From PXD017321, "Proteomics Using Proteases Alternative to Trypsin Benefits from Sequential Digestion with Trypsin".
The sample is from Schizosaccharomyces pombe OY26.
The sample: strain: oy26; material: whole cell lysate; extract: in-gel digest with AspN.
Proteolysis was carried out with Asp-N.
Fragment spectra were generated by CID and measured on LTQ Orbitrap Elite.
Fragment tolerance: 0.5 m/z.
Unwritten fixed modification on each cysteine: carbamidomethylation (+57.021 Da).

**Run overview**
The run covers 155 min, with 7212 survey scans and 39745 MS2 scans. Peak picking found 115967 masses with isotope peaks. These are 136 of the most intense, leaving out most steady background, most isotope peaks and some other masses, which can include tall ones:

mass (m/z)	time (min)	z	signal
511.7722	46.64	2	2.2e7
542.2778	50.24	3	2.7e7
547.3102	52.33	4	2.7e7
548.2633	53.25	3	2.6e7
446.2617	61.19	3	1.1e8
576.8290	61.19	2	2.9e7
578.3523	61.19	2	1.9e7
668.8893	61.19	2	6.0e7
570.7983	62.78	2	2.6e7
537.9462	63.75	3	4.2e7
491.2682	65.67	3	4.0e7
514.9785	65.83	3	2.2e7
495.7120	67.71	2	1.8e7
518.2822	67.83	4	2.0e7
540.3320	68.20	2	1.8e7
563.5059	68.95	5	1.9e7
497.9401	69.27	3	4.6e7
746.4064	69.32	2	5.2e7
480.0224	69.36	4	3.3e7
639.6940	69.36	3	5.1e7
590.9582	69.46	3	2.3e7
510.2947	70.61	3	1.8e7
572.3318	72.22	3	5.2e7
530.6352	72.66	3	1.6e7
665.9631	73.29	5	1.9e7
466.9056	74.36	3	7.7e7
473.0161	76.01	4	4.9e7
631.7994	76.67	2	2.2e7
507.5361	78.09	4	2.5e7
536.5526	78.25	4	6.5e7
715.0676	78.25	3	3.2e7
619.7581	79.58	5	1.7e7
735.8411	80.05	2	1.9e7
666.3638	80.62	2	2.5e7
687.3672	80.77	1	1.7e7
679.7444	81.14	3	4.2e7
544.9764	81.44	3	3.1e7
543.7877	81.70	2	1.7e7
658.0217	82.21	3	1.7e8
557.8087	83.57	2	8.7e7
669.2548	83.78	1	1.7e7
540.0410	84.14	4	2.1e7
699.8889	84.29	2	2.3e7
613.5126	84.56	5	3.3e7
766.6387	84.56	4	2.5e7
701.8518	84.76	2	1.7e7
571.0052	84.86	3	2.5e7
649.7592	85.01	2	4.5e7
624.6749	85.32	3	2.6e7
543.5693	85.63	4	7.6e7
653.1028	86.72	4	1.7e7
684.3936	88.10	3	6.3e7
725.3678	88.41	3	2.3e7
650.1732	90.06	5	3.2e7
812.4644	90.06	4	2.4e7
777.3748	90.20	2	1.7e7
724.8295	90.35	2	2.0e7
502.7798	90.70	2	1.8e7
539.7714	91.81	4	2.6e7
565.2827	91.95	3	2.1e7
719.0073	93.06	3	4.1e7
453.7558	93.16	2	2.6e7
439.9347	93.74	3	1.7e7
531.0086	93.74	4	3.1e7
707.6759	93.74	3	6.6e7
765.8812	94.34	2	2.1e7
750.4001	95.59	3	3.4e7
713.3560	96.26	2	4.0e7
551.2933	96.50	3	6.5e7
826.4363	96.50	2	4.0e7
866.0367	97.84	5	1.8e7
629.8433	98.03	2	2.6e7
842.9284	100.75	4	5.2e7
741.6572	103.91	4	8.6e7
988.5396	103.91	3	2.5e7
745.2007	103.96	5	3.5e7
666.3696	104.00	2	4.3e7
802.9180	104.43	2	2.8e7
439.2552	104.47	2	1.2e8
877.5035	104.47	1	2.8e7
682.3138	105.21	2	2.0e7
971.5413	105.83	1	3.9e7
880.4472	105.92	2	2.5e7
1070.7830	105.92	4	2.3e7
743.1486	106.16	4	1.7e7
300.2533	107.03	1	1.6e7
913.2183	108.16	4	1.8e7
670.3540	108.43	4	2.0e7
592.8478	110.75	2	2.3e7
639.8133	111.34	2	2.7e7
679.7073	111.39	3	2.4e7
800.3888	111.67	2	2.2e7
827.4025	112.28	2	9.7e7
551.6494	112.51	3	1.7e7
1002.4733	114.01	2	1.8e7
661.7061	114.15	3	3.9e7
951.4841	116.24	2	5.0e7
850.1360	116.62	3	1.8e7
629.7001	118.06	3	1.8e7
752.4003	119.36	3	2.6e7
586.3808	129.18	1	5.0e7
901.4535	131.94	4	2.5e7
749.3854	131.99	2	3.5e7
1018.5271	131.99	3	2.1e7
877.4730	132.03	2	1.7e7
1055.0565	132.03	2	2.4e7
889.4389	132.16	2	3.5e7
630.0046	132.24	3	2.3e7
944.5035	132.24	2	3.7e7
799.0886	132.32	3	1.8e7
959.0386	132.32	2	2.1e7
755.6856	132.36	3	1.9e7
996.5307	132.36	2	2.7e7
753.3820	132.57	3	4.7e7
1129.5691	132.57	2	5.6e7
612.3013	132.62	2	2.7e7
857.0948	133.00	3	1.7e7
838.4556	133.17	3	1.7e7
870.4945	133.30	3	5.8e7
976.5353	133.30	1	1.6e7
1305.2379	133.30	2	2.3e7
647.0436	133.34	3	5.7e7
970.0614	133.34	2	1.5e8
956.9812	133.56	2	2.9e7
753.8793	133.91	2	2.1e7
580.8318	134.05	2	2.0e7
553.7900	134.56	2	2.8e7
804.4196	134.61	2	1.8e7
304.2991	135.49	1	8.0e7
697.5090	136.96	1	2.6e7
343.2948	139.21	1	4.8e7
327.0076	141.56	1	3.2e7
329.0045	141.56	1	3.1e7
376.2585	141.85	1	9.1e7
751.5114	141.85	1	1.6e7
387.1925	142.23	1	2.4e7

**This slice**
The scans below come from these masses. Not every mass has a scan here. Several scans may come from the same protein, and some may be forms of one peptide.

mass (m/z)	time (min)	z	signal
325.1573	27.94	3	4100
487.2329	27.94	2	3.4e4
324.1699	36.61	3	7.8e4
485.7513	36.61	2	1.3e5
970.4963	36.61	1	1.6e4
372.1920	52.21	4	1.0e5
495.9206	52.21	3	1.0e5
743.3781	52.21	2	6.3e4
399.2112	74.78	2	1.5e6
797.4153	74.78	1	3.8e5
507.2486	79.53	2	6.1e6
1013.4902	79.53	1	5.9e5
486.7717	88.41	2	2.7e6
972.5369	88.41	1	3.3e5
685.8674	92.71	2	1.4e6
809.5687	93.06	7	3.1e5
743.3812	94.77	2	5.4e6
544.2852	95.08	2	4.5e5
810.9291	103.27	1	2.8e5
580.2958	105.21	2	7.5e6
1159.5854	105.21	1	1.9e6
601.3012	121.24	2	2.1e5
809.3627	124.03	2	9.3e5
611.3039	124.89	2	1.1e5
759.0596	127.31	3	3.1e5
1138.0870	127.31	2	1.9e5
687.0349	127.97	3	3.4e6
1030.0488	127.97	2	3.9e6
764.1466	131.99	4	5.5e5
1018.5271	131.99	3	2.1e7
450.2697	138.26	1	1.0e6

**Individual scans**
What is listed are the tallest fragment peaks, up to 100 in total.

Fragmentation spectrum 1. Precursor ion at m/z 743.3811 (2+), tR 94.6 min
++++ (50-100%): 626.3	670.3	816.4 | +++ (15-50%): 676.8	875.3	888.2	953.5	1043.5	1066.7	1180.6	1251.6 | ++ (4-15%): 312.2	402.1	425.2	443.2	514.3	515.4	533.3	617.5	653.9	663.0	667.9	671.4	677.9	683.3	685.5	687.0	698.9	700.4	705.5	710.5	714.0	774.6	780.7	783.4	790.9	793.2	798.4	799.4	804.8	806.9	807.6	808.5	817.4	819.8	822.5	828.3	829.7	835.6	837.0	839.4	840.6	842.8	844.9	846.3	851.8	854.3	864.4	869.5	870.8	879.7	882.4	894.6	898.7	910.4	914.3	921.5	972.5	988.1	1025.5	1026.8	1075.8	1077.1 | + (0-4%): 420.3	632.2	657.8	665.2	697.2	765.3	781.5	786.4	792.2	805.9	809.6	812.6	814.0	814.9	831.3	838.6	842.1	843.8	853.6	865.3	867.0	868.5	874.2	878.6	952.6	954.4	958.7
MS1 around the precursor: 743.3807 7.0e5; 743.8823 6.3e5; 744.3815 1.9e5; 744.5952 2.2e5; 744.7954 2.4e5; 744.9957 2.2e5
Fragment matches: y5 = 533.3; y8 +PSV = 816.4; y9 +R = 972.5; y10 +A = 1043.5; b4 = 443.2; b5 +A = 514.3; b6 +R = 670.3; b8 +PS = 854.3; b9 +V = 953.5; b10 +L = 1066.7; b11 +N = 1180.6; b12 +A = 1251.6; b12++ = 626.3; b13++ +T = 676.8; y4-H2O = 402.1; y8-H2O = 798.4; y8-NH3 = 799.4; y10-H2O = 1025.5; b3-H2O = 312.2; b4-H2O = 425.2; b6 M+1 = 671.4; y8 M+1 = 817.4
Plausible peptides:
1. (+42.01)-AESIARPSVLNATD [0.99]

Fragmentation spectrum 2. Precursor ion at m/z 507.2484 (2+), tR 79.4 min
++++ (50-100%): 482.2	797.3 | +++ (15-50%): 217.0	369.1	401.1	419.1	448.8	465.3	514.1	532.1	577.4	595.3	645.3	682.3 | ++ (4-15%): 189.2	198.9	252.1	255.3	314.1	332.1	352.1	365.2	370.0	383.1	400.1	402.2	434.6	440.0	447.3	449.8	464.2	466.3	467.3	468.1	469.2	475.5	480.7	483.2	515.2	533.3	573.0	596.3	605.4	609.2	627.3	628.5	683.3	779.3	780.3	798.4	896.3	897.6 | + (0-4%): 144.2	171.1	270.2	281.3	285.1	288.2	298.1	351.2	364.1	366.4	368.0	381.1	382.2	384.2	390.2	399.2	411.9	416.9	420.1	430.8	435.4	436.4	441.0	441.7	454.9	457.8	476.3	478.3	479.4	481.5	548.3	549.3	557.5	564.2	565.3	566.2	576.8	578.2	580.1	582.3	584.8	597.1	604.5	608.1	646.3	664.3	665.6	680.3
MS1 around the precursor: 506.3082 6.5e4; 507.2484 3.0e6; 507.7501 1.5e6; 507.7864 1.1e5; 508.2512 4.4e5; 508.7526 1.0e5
Fragment matches: y3 +NHV = 369.1; y4 +L = 482.2; y5 +I = 595.3; y6 +S = 682.3; y7 +D = 797.3; b2 +DT = 217.0; b3 +D = 332.1; b4 +S = 419.1; b5 +I = 532.1; b6 +L = 645.3; b8 +NH = 896.3; b8++ = 448.8; y3-H2O = 351.2; y3-NH3 = 352.1; y4-H2O = 464.2; y4-NH3 = 465.3; y7-H2O = 779.3; b2-H2O = 198.9; b3-H2O = 314.1; b4-H2O = 401.1; b5-H2O = 514.1; b6-H2O = 627.3; a2 = 189.2; y3 M+1 = 370.0; b4-H2O M+1 = 402.2; b4 M+1 = 420.1; y4-NH3 M+1 = 466.3; y4 M+1 = 483.2; b5-H2O M+1 = 515.2; b5 M+1 = 533.3; y5 M+1 = 596.3; b6-H2O M+1 = 628.5; b6 M+1 = 646.3; y6 M+1 = 683.3; y7 M+1 = 798.4
Plausible peptides:
1. DTDSILNHV [0.99]

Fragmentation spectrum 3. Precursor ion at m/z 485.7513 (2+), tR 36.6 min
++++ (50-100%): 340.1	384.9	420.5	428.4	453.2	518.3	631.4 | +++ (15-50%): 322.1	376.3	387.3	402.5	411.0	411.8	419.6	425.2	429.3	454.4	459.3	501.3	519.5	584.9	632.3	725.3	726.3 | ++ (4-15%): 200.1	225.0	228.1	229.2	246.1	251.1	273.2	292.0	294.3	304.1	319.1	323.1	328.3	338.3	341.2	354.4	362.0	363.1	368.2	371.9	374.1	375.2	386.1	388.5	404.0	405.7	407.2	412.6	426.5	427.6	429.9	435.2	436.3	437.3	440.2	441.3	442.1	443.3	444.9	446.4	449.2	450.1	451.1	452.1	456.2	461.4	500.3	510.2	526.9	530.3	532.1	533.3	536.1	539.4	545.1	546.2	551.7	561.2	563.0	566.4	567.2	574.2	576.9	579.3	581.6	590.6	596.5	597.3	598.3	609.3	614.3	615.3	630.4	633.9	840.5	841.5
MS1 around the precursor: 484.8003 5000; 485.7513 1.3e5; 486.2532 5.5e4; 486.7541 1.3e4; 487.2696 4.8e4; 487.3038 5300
Fragment matches: y2 +NL = 246.1; y3 +K = 374.1; y4 +S = 461.4; y5 +G = 518.3; y6 +I = 631.4; y7++ +H = 384.9; y8++ +S = 428.4; b3 +DSH = 340.1; b4 +I = 453.2; b5 +G = 510.2; b6 +S = 597.3; b7 +K = 725.3; b8++ +N = 420.5; y2-H2O = 228.1; y5-H2O = 500.3; y5-NH3 = 501.3; y6-NH3 = 614.3; b3-H2O = 322.1; b4-H2O = 435.2; b6-H2O = 579.3; a4 = 425.2; y5 M+1 = 519.5; b6 M+1 = 598.3; y6-NH3 M+1 = 615.3; y6 M+1 = 632.3; b7 M+1 = 726.3
Plausible peptides:
1. DSHIGSKNL [0.99]

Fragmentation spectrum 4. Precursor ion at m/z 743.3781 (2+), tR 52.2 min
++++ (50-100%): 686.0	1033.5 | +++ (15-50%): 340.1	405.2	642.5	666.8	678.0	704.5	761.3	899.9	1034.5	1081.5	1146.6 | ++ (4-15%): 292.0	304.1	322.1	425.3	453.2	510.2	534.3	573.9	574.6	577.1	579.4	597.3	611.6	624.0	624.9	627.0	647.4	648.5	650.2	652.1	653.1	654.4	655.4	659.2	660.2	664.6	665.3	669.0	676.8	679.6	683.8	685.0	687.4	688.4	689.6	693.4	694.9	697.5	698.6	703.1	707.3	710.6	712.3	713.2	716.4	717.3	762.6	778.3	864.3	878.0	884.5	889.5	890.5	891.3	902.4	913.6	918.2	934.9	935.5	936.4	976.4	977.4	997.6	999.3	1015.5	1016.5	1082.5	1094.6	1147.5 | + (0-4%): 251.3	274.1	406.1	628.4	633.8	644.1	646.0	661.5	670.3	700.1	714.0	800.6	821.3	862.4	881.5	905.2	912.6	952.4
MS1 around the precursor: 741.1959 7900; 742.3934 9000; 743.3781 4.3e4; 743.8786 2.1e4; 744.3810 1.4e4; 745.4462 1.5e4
Compared with scan 3, the neutral mass is about 515.25 Da heavier. The peaks in common include scan 3's b3, b4, b5 and b6. Shifted by that mass: that scan's y2 to 761.3 (y6 here), y3 to 889.5 (y7 here), y4 to 976.4 (y8 here), y5 to 1033.5 (y9 here), y6 to 1146.6 (y10 here).
Fragment matches: y3 +VRM = 405.2; y4 +E = 534.3; y5 +L = 647.4; y6 +N = 761.3; y7 +K = 889.5; y8 +S = 976.4; y9 +G = 1033.5; y10 +I = 1146.6; y10++ = 573.9; y11++ +H = 642.5; y12++ +S = 686.0; b3 +DSH = 340.1; b4 +I = 453.2; b5 +G = 510.2; b6 +S = 597.3; b9 +KNL = 952.4; b10 +E = 1081.5; b12++ +VR = 669.0; y9-H2O = 1015.5; b3-H2O = 322.1; b7-H2O = 707.3; b8-H2O = 821.3; y3 M+1 = 406.1; y5 M+1 = 648.5; y7 M+1 = 890.5; y8 M+1 = 977.4; y9 M+1 = 1034.5; b10 M+1 = 1082.5; y10 M+1 = 1147.5
Plausible peptides:
1. DSHIGSKNLEVRM [0.99]

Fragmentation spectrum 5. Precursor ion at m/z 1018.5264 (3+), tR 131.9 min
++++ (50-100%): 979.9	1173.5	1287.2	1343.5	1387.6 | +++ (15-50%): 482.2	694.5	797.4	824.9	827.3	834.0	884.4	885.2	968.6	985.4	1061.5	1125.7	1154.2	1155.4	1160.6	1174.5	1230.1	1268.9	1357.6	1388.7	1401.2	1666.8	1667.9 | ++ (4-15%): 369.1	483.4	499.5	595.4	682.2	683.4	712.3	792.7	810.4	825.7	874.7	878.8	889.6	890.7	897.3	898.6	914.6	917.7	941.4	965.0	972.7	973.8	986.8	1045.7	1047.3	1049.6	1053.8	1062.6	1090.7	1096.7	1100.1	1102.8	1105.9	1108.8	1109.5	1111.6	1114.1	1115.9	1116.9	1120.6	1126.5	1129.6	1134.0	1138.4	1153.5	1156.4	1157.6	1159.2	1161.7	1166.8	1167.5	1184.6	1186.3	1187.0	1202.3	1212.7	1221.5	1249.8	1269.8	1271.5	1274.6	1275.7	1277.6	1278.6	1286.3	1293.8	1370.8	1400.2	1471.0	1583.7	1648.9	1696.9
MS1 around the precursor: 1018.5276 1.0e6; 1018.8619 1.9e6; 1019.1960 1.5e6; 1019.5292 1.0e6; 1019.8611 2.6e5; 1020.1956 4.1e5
Relative to scan 2, the neutral mass is about 2040.08 Da heavier. Recurring here: scan 2's y4, y5, y6 and y7.
Fragment matches: y4 = 482.2; y5 +I = 595.4; y6 +S = 682.2; y7 +D = 797.4; y10 +CDT = 1173.5; y12 +AL = 1357.6; y15 +PVI = 1666.8; y15++ = 834.0; y16++ +I = 890.7; y20++ = 1114.1; b8 = 827.3; b10 +SF = 1061.5; b11 +V = 1160.6; b12 +N = 1274.6; b13 +I = 1387.6; b13++ = 694.5; b15 +PV = 1583.7; b15++ = 792.7; b16 +I = 1696.9; b17++ +A = 884.4; b22++ = 1187.0; b23++ +S = 1230.1; b25++ +IL = 1343.5; b26++ +N = 1400.2; b27+++ +H = 979.9; y15-H2O++ = 824.9; b8-NH3 = 810.4; b9-NH3 = 897.3; y4 M+1 = 483.4; b10 M+1 = 1062.6; b11 M+1 = 1161.7; y10 M+1 = 1174.5; b12 M+1 = 1275.7; b13 M+1 = 1388.7; y15 M+1 = 1667.9
Plausible peptides:
1. DAQAIKEASFVNIPVIALCDTDSILNHV [0.99]

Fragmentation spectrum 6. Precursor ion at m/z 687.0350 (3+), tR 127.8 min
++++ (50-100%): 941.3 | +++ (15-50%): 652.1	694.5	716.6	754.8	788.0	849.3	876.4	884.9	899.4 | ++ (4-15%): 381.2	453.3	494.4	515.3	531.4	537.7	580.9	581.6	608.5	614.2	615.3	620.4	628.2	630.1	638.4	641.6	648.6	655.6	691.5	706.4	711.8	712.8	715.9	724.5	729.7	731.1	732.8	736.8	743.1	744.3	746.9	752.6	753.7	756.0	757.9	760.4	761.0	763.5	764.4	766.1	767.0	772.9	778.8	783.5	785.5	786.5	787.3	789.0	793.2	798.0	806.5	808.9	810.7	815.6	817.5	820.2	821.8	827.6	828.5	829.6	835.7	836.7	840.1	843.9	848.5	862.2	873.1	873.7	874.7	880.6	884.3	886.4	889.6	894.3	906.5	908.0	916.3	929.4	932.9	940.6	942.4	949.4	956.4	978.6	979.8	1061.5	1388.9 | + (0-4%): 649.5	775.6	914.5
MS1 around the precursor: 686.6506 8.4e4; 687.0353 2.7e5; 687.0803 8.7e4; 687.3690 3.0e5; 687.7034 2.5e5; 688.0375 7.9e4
Compared with scan 5, the neutral mass is about 994.47 Da lighter. The peaks in common include scan 5's b10, b13++ and b17++.
Fragment matches: y7 = 785.5; y8 +N = 899.4; y16++ = 873.1; b9 = 914.5; b10 +F = 1061.5; b13++ +VNI = 694.5; b16++ +PVI = 849.3; b17++ +A = 884.9; b18++ +L = 941.3
Plausible peptides:
1. DAQAIKEASFVNIPVIALC [0.99]

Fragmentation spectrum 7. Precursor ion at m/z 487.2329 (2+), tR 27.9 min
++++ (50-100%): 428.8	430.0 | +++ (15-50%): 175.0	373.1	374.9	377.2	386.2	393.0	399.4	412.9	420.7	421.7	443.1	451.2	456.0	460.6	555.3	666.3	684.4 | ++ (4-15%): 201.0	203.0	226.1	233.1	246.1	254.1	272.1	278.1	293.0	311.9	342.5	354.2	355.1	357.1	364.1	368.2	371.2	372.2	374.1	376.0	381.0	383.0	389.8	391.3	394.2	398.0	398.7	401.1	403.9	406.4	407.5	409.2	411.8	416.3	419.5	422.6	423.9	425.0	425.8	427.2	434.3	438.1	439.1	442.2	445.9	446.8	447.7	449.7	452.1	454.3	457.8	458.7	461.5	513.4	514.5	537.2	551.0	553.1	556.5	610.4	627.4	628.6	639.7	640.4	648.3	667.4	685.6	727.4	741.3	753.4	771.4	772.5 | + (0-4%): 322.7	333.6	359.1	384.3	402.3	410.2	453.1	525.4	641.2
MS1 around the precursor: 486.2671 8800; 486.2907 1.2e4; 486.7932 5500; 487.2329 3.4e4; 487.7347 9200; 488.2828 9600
Fragment matches: y2 +TI = 233.1; y4 +HG = 427.2; y5 +K = 555.3; y7 +SE = 771.4; y7++ = 386.2; y8++ +S = 430.0; b2 +DS = 203.0; b7 = 741.3; b8++ +T = 421.7; y7-H2O = 753.4; b3-H2O = 272.1; b4-H2O = 401.1; a2 = 175.0; b6-H2O or y6-H2O = 666.3; y6 or b6 = 684.4; y5 M+1 = 556.5; y7 M+1 = 772.5
Plausible peptides:
1. DSSEKHGTI [0.99]

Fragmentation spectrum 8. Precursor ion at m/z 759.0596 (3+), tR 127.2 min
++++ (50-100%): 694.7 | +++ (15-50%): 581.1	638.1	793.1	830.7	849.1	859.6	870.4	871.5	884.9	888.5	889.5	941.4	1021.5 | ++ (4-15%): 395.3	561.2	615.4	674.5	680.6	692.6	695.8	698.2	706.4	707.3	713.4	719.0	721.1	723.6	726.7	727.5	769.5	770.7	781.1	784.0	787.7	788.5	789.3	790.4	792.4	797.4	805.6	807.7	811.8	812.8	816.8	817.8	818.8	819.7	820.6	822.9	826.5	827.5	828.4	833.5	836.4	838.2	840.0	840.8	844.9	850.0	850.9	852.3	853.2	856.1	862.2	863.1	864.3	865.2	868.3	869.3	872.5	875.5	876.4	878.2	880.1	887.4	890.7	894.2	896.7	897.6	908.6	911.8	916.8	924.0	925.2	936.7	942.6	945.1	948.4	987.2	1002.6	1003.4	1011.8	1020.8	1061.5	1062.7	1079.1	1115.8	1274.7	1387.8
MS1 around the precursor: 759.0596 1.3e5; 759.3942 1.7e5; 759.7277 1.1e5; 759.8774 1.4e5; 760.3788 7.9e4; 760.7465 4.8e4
Relative to scan 6, this peptide measures about 216.07 Da heavier. The peaks in common include that scan's b10, b13++, b16++, b17++ and b18++.
Fragment matches: y8 = 888.5; b10 = 1061.5; b11++ +V = 581.1; b12 +N = 1274.7; b12++ = 638.1; b13 +I = 1387.8; b13++ = 694.7; b16++ +PVI = 849.1; b17++ +A = 884.9; b18++ +L = 941.4; b19++ +C = 1021.5; y5-H2O = 561.2; y8-H2O = 870.4; b16-H2O++ = 840.0; y8-H2O M+1 = 871.5; y8 M+1 = 889.5
Plausible peptides:
1. DAQAIKEASFVNIPVIALCDT [0.99]

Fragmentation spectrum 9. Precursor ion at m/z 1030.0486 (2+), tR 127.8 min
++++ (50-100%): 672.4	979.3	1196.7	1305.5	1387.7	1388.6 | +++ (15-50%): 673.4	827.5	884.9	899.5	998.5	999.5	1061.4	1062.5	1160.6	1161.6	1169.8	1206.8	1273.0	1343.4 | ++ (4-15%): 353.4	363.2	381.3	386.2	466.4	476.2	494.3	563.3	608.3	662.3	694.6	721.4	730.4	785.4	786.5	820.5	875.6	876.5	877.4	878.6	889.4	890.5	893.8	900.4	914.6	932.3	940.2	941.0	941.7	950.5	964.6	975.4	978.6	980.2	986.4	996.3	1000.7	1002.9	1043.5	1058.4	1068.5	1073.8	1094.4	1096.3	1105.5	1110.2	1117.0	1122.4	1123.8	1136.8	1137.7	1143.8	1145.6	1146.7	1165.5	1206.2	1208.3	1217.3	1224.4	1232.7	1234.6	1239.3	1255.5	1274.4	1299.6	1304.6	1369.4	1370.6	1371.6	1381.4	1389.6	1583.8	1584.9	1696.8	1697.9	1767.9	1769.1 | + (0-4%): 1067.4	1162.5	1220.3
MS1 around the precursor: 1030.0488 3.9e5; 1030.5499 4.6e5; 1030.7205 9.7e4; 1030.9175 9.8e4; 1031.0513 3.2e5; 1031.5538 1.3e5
The same neutral mass as scan 6, in a different charge state and at about the same time. Recurring here: scan 6's b9, b10, b17++, y7 and y8.
Fragment matches: y3 +ALC = 363.2; y4 +I = 476.2; y6 +PV = 672.4; y7 +I = 785.4; y8 +N = 899.5; y9 +V = 998.5; y10 +F = 1145.6; y11 +S = 1232.7; b4 = 386.2; b8 = 827.5; b9 +S = 914.6; b10 +F = 1061.4; b11 +V = 1160.6; b13 +NI = 1387.7; b15 +PV = 1583.8; b16 +I = 1696.8; b17 +A = 1767.9; b17++ = 884.9; b10-H2O = 1043.5; b13-NH3 = 1370.6; y6 M+1 = 673.4; y7 M+1 = 786.5; y8 M+1 = 900.4; y9 M+1 = 999.5; b10 M+1 = 1062.5; y10 M+1 = 1146.7; b11 M+1 = 1161.6; b13-NH3 M+1 = 1371.6; b13 M+1 = 1388.6; b15 M+1 = 1584.9; b16 M+1 = 1697.9; b17 M+1 = 1769.1
Plausible peptides:
1. DAQAIKEASFVNIPVIALC [0.99]

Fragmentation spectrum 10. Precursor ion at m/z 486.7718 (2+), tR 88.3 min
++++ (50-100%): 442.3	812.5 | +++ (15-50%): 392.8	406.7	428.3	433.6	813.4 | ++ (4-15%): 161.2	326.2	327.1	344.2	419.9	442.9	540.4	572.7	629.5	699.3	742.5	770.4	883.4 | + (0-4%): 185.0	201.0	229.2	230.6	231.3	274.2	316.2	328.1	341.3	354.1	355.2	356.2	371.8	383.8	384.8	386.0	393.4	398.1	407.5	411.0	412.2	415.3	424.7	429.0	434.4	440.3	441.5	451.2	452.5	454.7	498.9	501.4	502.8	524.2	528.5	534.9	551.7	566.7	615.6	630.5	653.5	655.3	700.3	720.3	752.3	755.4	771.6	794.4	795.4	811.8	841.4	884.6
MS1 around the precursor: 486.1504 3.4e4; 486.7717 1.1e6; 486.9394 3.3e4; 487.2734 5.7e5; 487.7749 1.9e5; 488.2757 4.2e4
Fragment matches: y2 +AA = 161.2; y3 +L = 274.2; y6 +KNL = 629.5; y7 +I = 742.5; y7++ = 371.8; b2 +DD = 231.3; b3 +I = 344.2; b6 +KNL = 699.3; b7 +L = 812.5; b7++ = 406.7; b8 +A = 883.4; b8++ = 442.3; b3-H2O = 326.2; b7-H2O = 794.4; b7-NH3 = 795.4; a3 = 316.2; y6 M+1 = 630.5; b6 M+1 = 700.3; b7 M+1 = 813.4; b8 M+1 = 884.6
Plausible peptides:
1. DDIKNLLAA [0.99]

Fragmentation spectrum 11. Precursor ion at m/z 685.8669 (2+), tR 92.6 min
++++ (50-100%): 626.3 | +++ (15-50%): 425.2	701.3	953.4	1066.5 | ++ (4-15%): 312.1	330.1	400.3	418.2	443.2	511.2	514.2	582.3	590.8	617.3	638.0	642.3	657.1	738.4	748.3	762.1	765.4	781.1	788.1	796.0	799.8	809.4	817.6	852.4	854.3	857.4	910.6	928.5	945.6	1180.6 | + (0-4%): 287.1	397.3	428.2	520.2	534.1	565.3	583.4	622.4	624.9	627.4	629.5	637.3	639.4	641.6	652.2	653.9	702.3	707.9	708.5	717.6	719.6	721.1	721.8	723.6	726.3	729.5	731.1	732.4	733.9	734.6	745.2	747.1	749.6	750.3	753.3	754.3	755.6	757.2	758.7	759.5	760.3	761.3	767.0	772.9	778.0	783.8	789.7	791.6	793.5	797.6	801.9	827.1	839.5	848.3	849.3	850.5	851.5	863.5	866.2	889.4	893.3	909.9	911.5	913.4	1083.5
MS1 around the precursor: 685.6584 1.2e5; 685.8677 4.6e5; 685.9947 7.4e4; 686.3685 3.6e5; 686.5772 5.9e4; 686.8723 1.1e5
Compared with scan 1, the neutral mass is about 115.03 Da lighter. The peaks in common include scan 1's b4, b5, b8, b9, b10, b11 and b12++. Shifted by that mass: that scan's y5 to 418.2 (y4 here), y8 to 701.3 (y7 here), y9 to 857.4 (y8 here), y10 to 928.5 (y9 here).
Fragment matches: y4 = 418.2; y7 +PSV = 701.3; y8 +R = 857.4; y9 +A = 928.5; b3 +(+42.01)-AES = 330.1; b4 +I = 443.2; b5 +A = 514.2; b8 +RPS = 854.3; b9 +V = 953.4; b10 +L = 1066.5; b11 +N = 1180.6; b12++ +A = 626.3; y3-H2O = 287.1; b3-H2O = 312.1; b4-H2O = 425.2; b7-NH3 = 750.3; a6 = 642.3; y7 M+1 = 702.3
Plausible peptides:
1. (+42.01)-AESIARPSVLNAT [0.99]

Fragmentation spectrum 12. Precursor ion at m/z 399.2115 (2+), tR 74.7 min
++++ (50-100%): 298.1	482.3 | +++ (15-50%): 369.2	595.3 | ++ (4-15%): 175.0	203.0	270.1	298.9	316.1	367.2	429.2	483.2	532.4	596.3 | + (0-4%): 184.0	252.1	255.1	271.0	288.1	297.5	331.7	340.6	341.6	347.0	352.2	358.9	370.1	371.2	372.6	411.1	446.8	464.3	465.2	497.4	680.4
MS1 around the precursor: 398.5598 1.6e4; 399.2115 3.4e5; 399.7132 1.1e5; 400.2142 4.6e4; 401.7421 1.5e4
Relative to scan 2, the neutral mass is about 216.07 Da lighter. The peaks in common include that scan's y3, y4 and y5. Shifted by that mass: scan 2's b4 to 203.0 (b2 here), b5 to 316.1 (b3 here), b6 to 429.2 (b4 here).
Fragment matches: y2 +HV = 255.1; y3 +N = 369.2; y4 +L = 482.3; y5 +I = 595.3; b2 +DS = 203.0; b3 +I = 316.1; b4 +L = 429.2; y4-NH3 = 465.2; b4-H2O = 411.1; a2 = 175.0; b3-H2O or y5++ = 298.1; y3 M+1 = 370.1; y4 M+1 = 483.2; y5 M+1 = 596.3
Plausible peptides:
1. DSILNHV [0.99]

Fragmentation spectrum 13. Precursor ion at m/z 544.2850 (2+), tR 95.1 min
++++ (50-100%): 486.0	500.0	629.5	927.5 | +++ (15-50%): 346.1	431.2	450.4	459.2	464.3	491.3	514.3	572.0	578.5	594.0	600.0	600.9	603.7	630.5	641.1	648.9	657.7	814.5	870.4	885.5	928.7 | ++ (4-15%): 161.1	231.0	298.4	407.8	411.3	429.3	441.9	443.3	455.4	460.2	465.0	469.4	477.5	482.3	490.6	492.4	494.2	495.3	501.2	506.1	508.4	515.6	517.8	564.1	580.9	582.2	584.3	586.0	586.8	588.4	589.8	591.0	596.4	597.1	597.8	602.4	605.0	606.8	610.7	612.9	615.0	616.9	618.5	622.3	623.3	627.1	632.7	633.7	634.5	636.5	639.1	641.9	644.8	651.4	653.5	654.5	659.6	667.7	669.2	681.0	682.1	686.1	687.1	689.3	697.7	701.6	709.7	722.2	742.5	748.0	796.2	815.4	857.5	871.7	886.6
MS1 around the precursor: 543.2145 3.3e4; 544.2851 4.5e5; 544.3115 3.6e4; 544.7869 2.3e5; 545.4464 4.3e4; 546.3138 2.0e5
Relative to scan 10, this peptide measures about 115.03 Da heavier. The peaks in common include scan 10's b2, y2, y6 and y7. Shifted by that mass, divided by the ion's charge: scan 10's b3 to 459.2 (b4 here), b6 to 814.5 (b7 here), b7 to 927.5 (b8 here), b7++ to 464.3 (b8++ here), b8++ to 500.0 (b9++ here).
Fragment matches: y2 +AA = 161.1; y6 = 629.5; y7 +I = 742.5; y8 +D = 857.5; y8++ = 429.3; b2 +DD = 231.0; b3 +D = 346.1; b4 +I = 459.2; b7 +KNL = 814.5; b8 +L = 927.5; b8++ = 464.3; b9++ +A = 500.0; a4 = 431.2; b4 M+1 = 460.2; y6 M+1 = 630.5; b7 M+1 = 815.4; b8 M+1 = 928.7
Plausible peptides:
1. DDDIKNLLAA [0.99]

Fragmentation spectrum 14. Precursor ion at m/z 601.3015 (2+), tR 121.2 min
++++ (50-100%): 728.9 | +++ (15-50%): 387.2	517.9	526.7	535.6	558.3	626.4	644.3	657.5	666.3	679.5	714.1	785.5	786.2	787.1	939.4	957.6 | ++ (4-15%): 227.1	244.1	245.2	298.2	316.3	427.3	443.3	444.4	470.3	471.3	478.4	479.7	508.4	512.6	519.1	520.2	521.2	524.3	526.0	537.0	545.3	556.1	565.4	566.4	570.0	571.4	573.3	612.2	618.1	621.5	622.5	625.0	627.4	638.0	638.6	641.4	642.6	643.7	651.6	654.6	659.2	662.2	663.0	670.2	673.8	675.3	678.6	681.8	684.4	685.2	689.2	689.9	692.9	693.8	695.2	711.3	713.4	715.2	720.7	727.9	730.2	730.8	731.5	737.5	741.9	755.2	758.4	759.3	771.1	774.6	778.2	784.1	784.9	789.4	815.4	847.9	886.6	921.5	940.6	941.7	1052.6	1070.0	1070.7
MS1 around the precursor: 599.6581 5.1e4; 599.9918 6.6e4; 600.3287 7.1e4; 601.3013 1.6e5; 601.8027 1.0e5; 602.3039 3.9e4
Fragment matches: y4 = 443.3; y5 +D = 558.3; y6 +V = 657.5; y7 +T = 758.4; y8 +G = 815.4; y9 +A = 886.6; y10 +A = 957.6; b3 +(+42.01)-DSA = 316.3; b4 +A = 387.2; b6 +GT = 545.3; b7 +V = 644.3; b8 +D = 759.3; b2-H2O = 227.1; b3-H2O = 298.2; b7-H2O = 626.4; b10-H2O = 939.4; b11-H2O = 1052.6; y4 M+1 = 444.4; b7-H2O M+1 = 627.4; b10-H2O M+1 = 940.6
Plausible peptides:
1. (+42.01)-DSAAGTVDPTIL [0.45]

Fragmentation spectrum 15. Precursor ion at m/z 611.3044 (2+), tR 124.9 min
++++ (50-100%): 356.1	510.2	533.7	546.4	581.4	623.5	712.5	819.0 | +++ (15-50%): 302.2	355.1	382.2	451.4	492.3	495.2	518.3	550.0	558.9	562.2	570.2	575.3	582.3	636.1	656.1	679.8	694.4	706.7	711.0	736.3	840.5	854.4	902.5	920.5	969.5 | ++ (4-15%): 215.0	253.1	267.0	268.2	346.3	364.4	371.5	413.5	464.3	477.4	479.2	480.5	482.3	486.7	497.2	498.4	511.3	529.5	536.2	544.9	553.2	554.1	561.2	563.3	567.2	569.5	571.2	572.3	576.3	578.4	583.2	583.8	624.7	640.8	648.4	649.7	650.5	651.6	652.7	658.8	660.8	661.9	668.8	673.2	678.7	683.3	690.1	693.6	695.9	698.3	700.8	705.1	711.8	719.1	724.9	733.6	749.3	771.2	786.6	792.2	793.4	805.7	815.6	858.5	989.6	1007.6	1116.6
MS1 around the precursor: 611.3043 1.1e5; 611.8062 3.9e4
Fragment matches: y2 +FS = 253.1; y3 +E = 382.2; y4 +Q = 510.2; y8 = 920.5; y9 +S = 1007.6; b3 +DVS = 302.2; b7 = 712.5; b8 +Q = 840.5; b9 +E = 969.5; b10 +F = 1116.6; y4-H2O = 492.3; y8-H2O = 902.5; y9-H2O = 989.6; b6-H2O = 581.4; b7-H2O = 694.4; y4 M+1 = 511.3; b6-H2O M+1 = 582.3
Plausible peptides:
1. DVSPSLLQEFS [0.99]

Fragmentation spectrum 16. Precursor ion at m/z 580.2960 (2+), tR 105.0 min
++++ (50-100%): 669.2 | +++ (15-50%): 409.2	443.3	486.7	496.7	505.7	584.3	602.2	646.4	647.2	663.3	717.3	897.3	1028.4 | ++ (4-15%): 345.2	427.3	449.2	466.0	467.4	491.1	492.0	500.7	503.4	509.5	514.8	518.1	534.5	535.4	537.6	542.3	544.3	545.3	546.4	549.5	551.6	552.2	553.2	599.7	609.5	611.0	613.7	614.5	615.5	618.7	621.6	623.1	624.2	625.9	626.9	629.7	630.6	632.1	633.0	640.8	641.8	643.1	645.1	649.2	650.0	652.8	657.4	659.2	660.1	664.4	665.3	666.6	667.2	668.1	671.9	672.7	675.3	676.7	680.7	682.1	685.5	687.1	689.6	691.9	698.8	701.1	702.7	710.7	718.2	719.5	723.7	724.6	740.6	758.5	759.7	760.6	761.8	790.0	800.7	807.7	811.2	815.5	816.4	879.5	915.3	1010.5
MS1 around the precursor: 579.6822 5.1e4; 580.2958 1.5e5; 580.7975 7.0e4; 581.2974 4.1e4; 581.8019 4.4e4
Fragment matches: y4 = 443.3; y6 +VD = 657.4; y7 +T = 758.5; y8 +G = 815.5; b4 = 345.2; b7 +GTV = 602.2; b8 +D = 717.3; b10 +PT = 915.3; b11 +I = 1028.4; b7-H2O = 584.3; b10-H2O = 897.3; b11-H2O = 1010.5; b8 M+1 = 718.2
Plausible peptides:
1. DSAAGTVDPTIL [0.90]

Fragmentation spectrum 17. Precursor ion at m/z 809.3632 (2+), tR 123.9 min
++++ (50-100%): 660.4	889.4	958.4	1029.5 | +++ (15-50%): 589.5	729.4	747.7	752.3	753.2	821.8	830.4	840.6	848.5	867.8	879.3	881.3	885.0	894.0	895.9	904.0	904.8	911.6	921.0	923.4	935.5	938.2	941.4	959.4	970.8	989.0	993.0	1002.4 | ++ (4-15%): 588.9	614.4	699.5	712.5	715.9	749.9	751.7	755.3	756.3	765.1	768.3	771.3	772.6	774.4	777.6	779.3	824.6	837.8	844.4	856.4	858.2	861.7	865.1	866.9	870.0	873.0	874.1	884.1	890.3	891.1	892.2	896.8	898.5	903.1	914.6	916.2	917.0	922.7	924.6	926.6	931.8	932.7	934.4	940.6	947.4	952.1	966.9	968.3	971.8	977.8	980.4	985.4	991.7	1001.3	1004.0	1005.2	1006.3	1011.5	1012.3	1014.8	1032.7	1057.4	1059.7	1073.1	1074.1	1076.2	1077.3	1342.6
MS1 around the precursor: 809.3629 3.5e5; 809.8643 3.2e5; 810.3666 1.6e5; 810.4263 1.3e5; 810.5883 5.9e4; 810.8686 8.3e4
Fragment matches: y6 = 660.4; y9 +TGA = 889.4; y10 +I = 1002.4; b6 = 729.4; b7 +T = 830.4; b9 +GA = 958.4; b10 +A = 1029.5; b13 +PSE = 1342.6; b9-NH3 = 941.4; b10-H2O = 1011.5; y9 M+1 = 890.3; b9 M+1 = 959.4
Plausible peptides:
1. DAEWNITGAAPSEWA [0.90]

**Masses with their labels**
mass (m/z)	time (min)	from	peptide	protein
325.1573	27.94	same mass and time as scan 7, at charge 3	DSSEKHGTI	SPAC1071.05
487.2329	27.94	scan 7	DSSEKHGTI	SPAC1071.05
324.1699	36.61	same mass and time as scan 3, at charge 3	DSHIGSKNL	rps002
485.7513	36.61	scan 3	DSHIGSKNL	rps002
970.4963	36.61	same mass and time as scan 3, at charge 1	DSHIGSKNL	rps002
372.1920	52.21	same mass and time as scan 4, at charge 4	DSHIGSKNLEVRM	rps002
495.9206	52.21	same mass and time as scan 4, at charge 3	DSHIGSKNLEVRM	rps002
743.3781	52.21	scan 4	DSHIGSKNLEVRM	rps002
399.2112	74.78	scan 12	DSILNHV	rps002 (or a close relative)
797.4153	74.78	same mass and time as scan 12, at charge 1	DSILNHV	rps002 (or a close relative)
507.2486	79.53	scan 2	DTDSILNHV	rps002 (or a close relative)
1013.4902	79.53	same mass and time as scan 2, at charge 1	DTDSILNHV	rps002 (or a close relative)
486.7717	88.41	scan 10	DDIKNLLAA	rps002
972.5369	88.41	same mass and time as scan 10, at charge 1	DDIKNLLAA	rps002
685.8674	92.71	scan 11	(+42.01)-AESIARPSVLNAT	rps002
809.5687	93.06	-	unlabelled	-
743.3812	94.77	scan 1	(+42.01)-AESIARPSVLNATD	rps002
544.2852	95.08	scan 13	DDDIKNLLAA	rps002
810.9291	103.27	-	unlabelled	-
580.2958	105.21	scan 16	DSAAGTVDPTIL	rps002
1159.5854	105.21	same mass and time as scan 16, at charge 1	DSAAGTVDPTIL	rps002
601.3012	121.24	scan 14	(+42.01)-DSAAGTVDPTIL (only a guess)	rps002, if the peptide is right
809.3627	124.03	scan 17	DAEWNITGAAPSEWA	rps002
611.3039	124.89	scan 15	DVSPSLLQEFS	SPAC1071.05
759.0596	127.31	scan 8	DAQAIKEASFVNIPVIALCDT	rps002 (or a close relative)
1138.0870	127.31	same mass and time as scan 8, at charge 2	DAQAIKEASFVNIPVIALCDT	rps002 (or a close relative)
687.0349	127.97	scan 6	DAQAIKEASFVNIPVIALC	rps002 (or a close relative)
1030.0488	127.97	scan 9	DAQAIKEASFVNIPVIALC	rps002 (or a close relative)
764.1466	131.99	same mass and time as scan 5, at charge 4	DAQAIKEASFVNIPVIALCDTDSILNHV	rps002 (or a close relative)
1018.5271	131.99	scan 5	DAQAIKEASFVNIPVIALCDTDSILNHV	rps002 (or a close relative)
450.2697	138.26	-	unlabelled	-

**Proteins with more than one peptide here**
- Scans 1, 2, 3, 4, 5, 6, 8, 9, 10, 11, 12, 13, 16 and 17: 13 peptides of Small ribosomal subunit protein uS2B (rps002, Q9P546). These scans cover residues 2-37, 133-160, 246-257 and 273-287 of its 287 residues. 5 of the peptides could also come from a close relative. Scan 14 may belong here too.
- Scans 7 and 15: 2 peptides of Histidine protein methyltransferase 1 (SPAC1071.05, Q9UTQ8). These scans cover residues 186-205 of its 339 residues.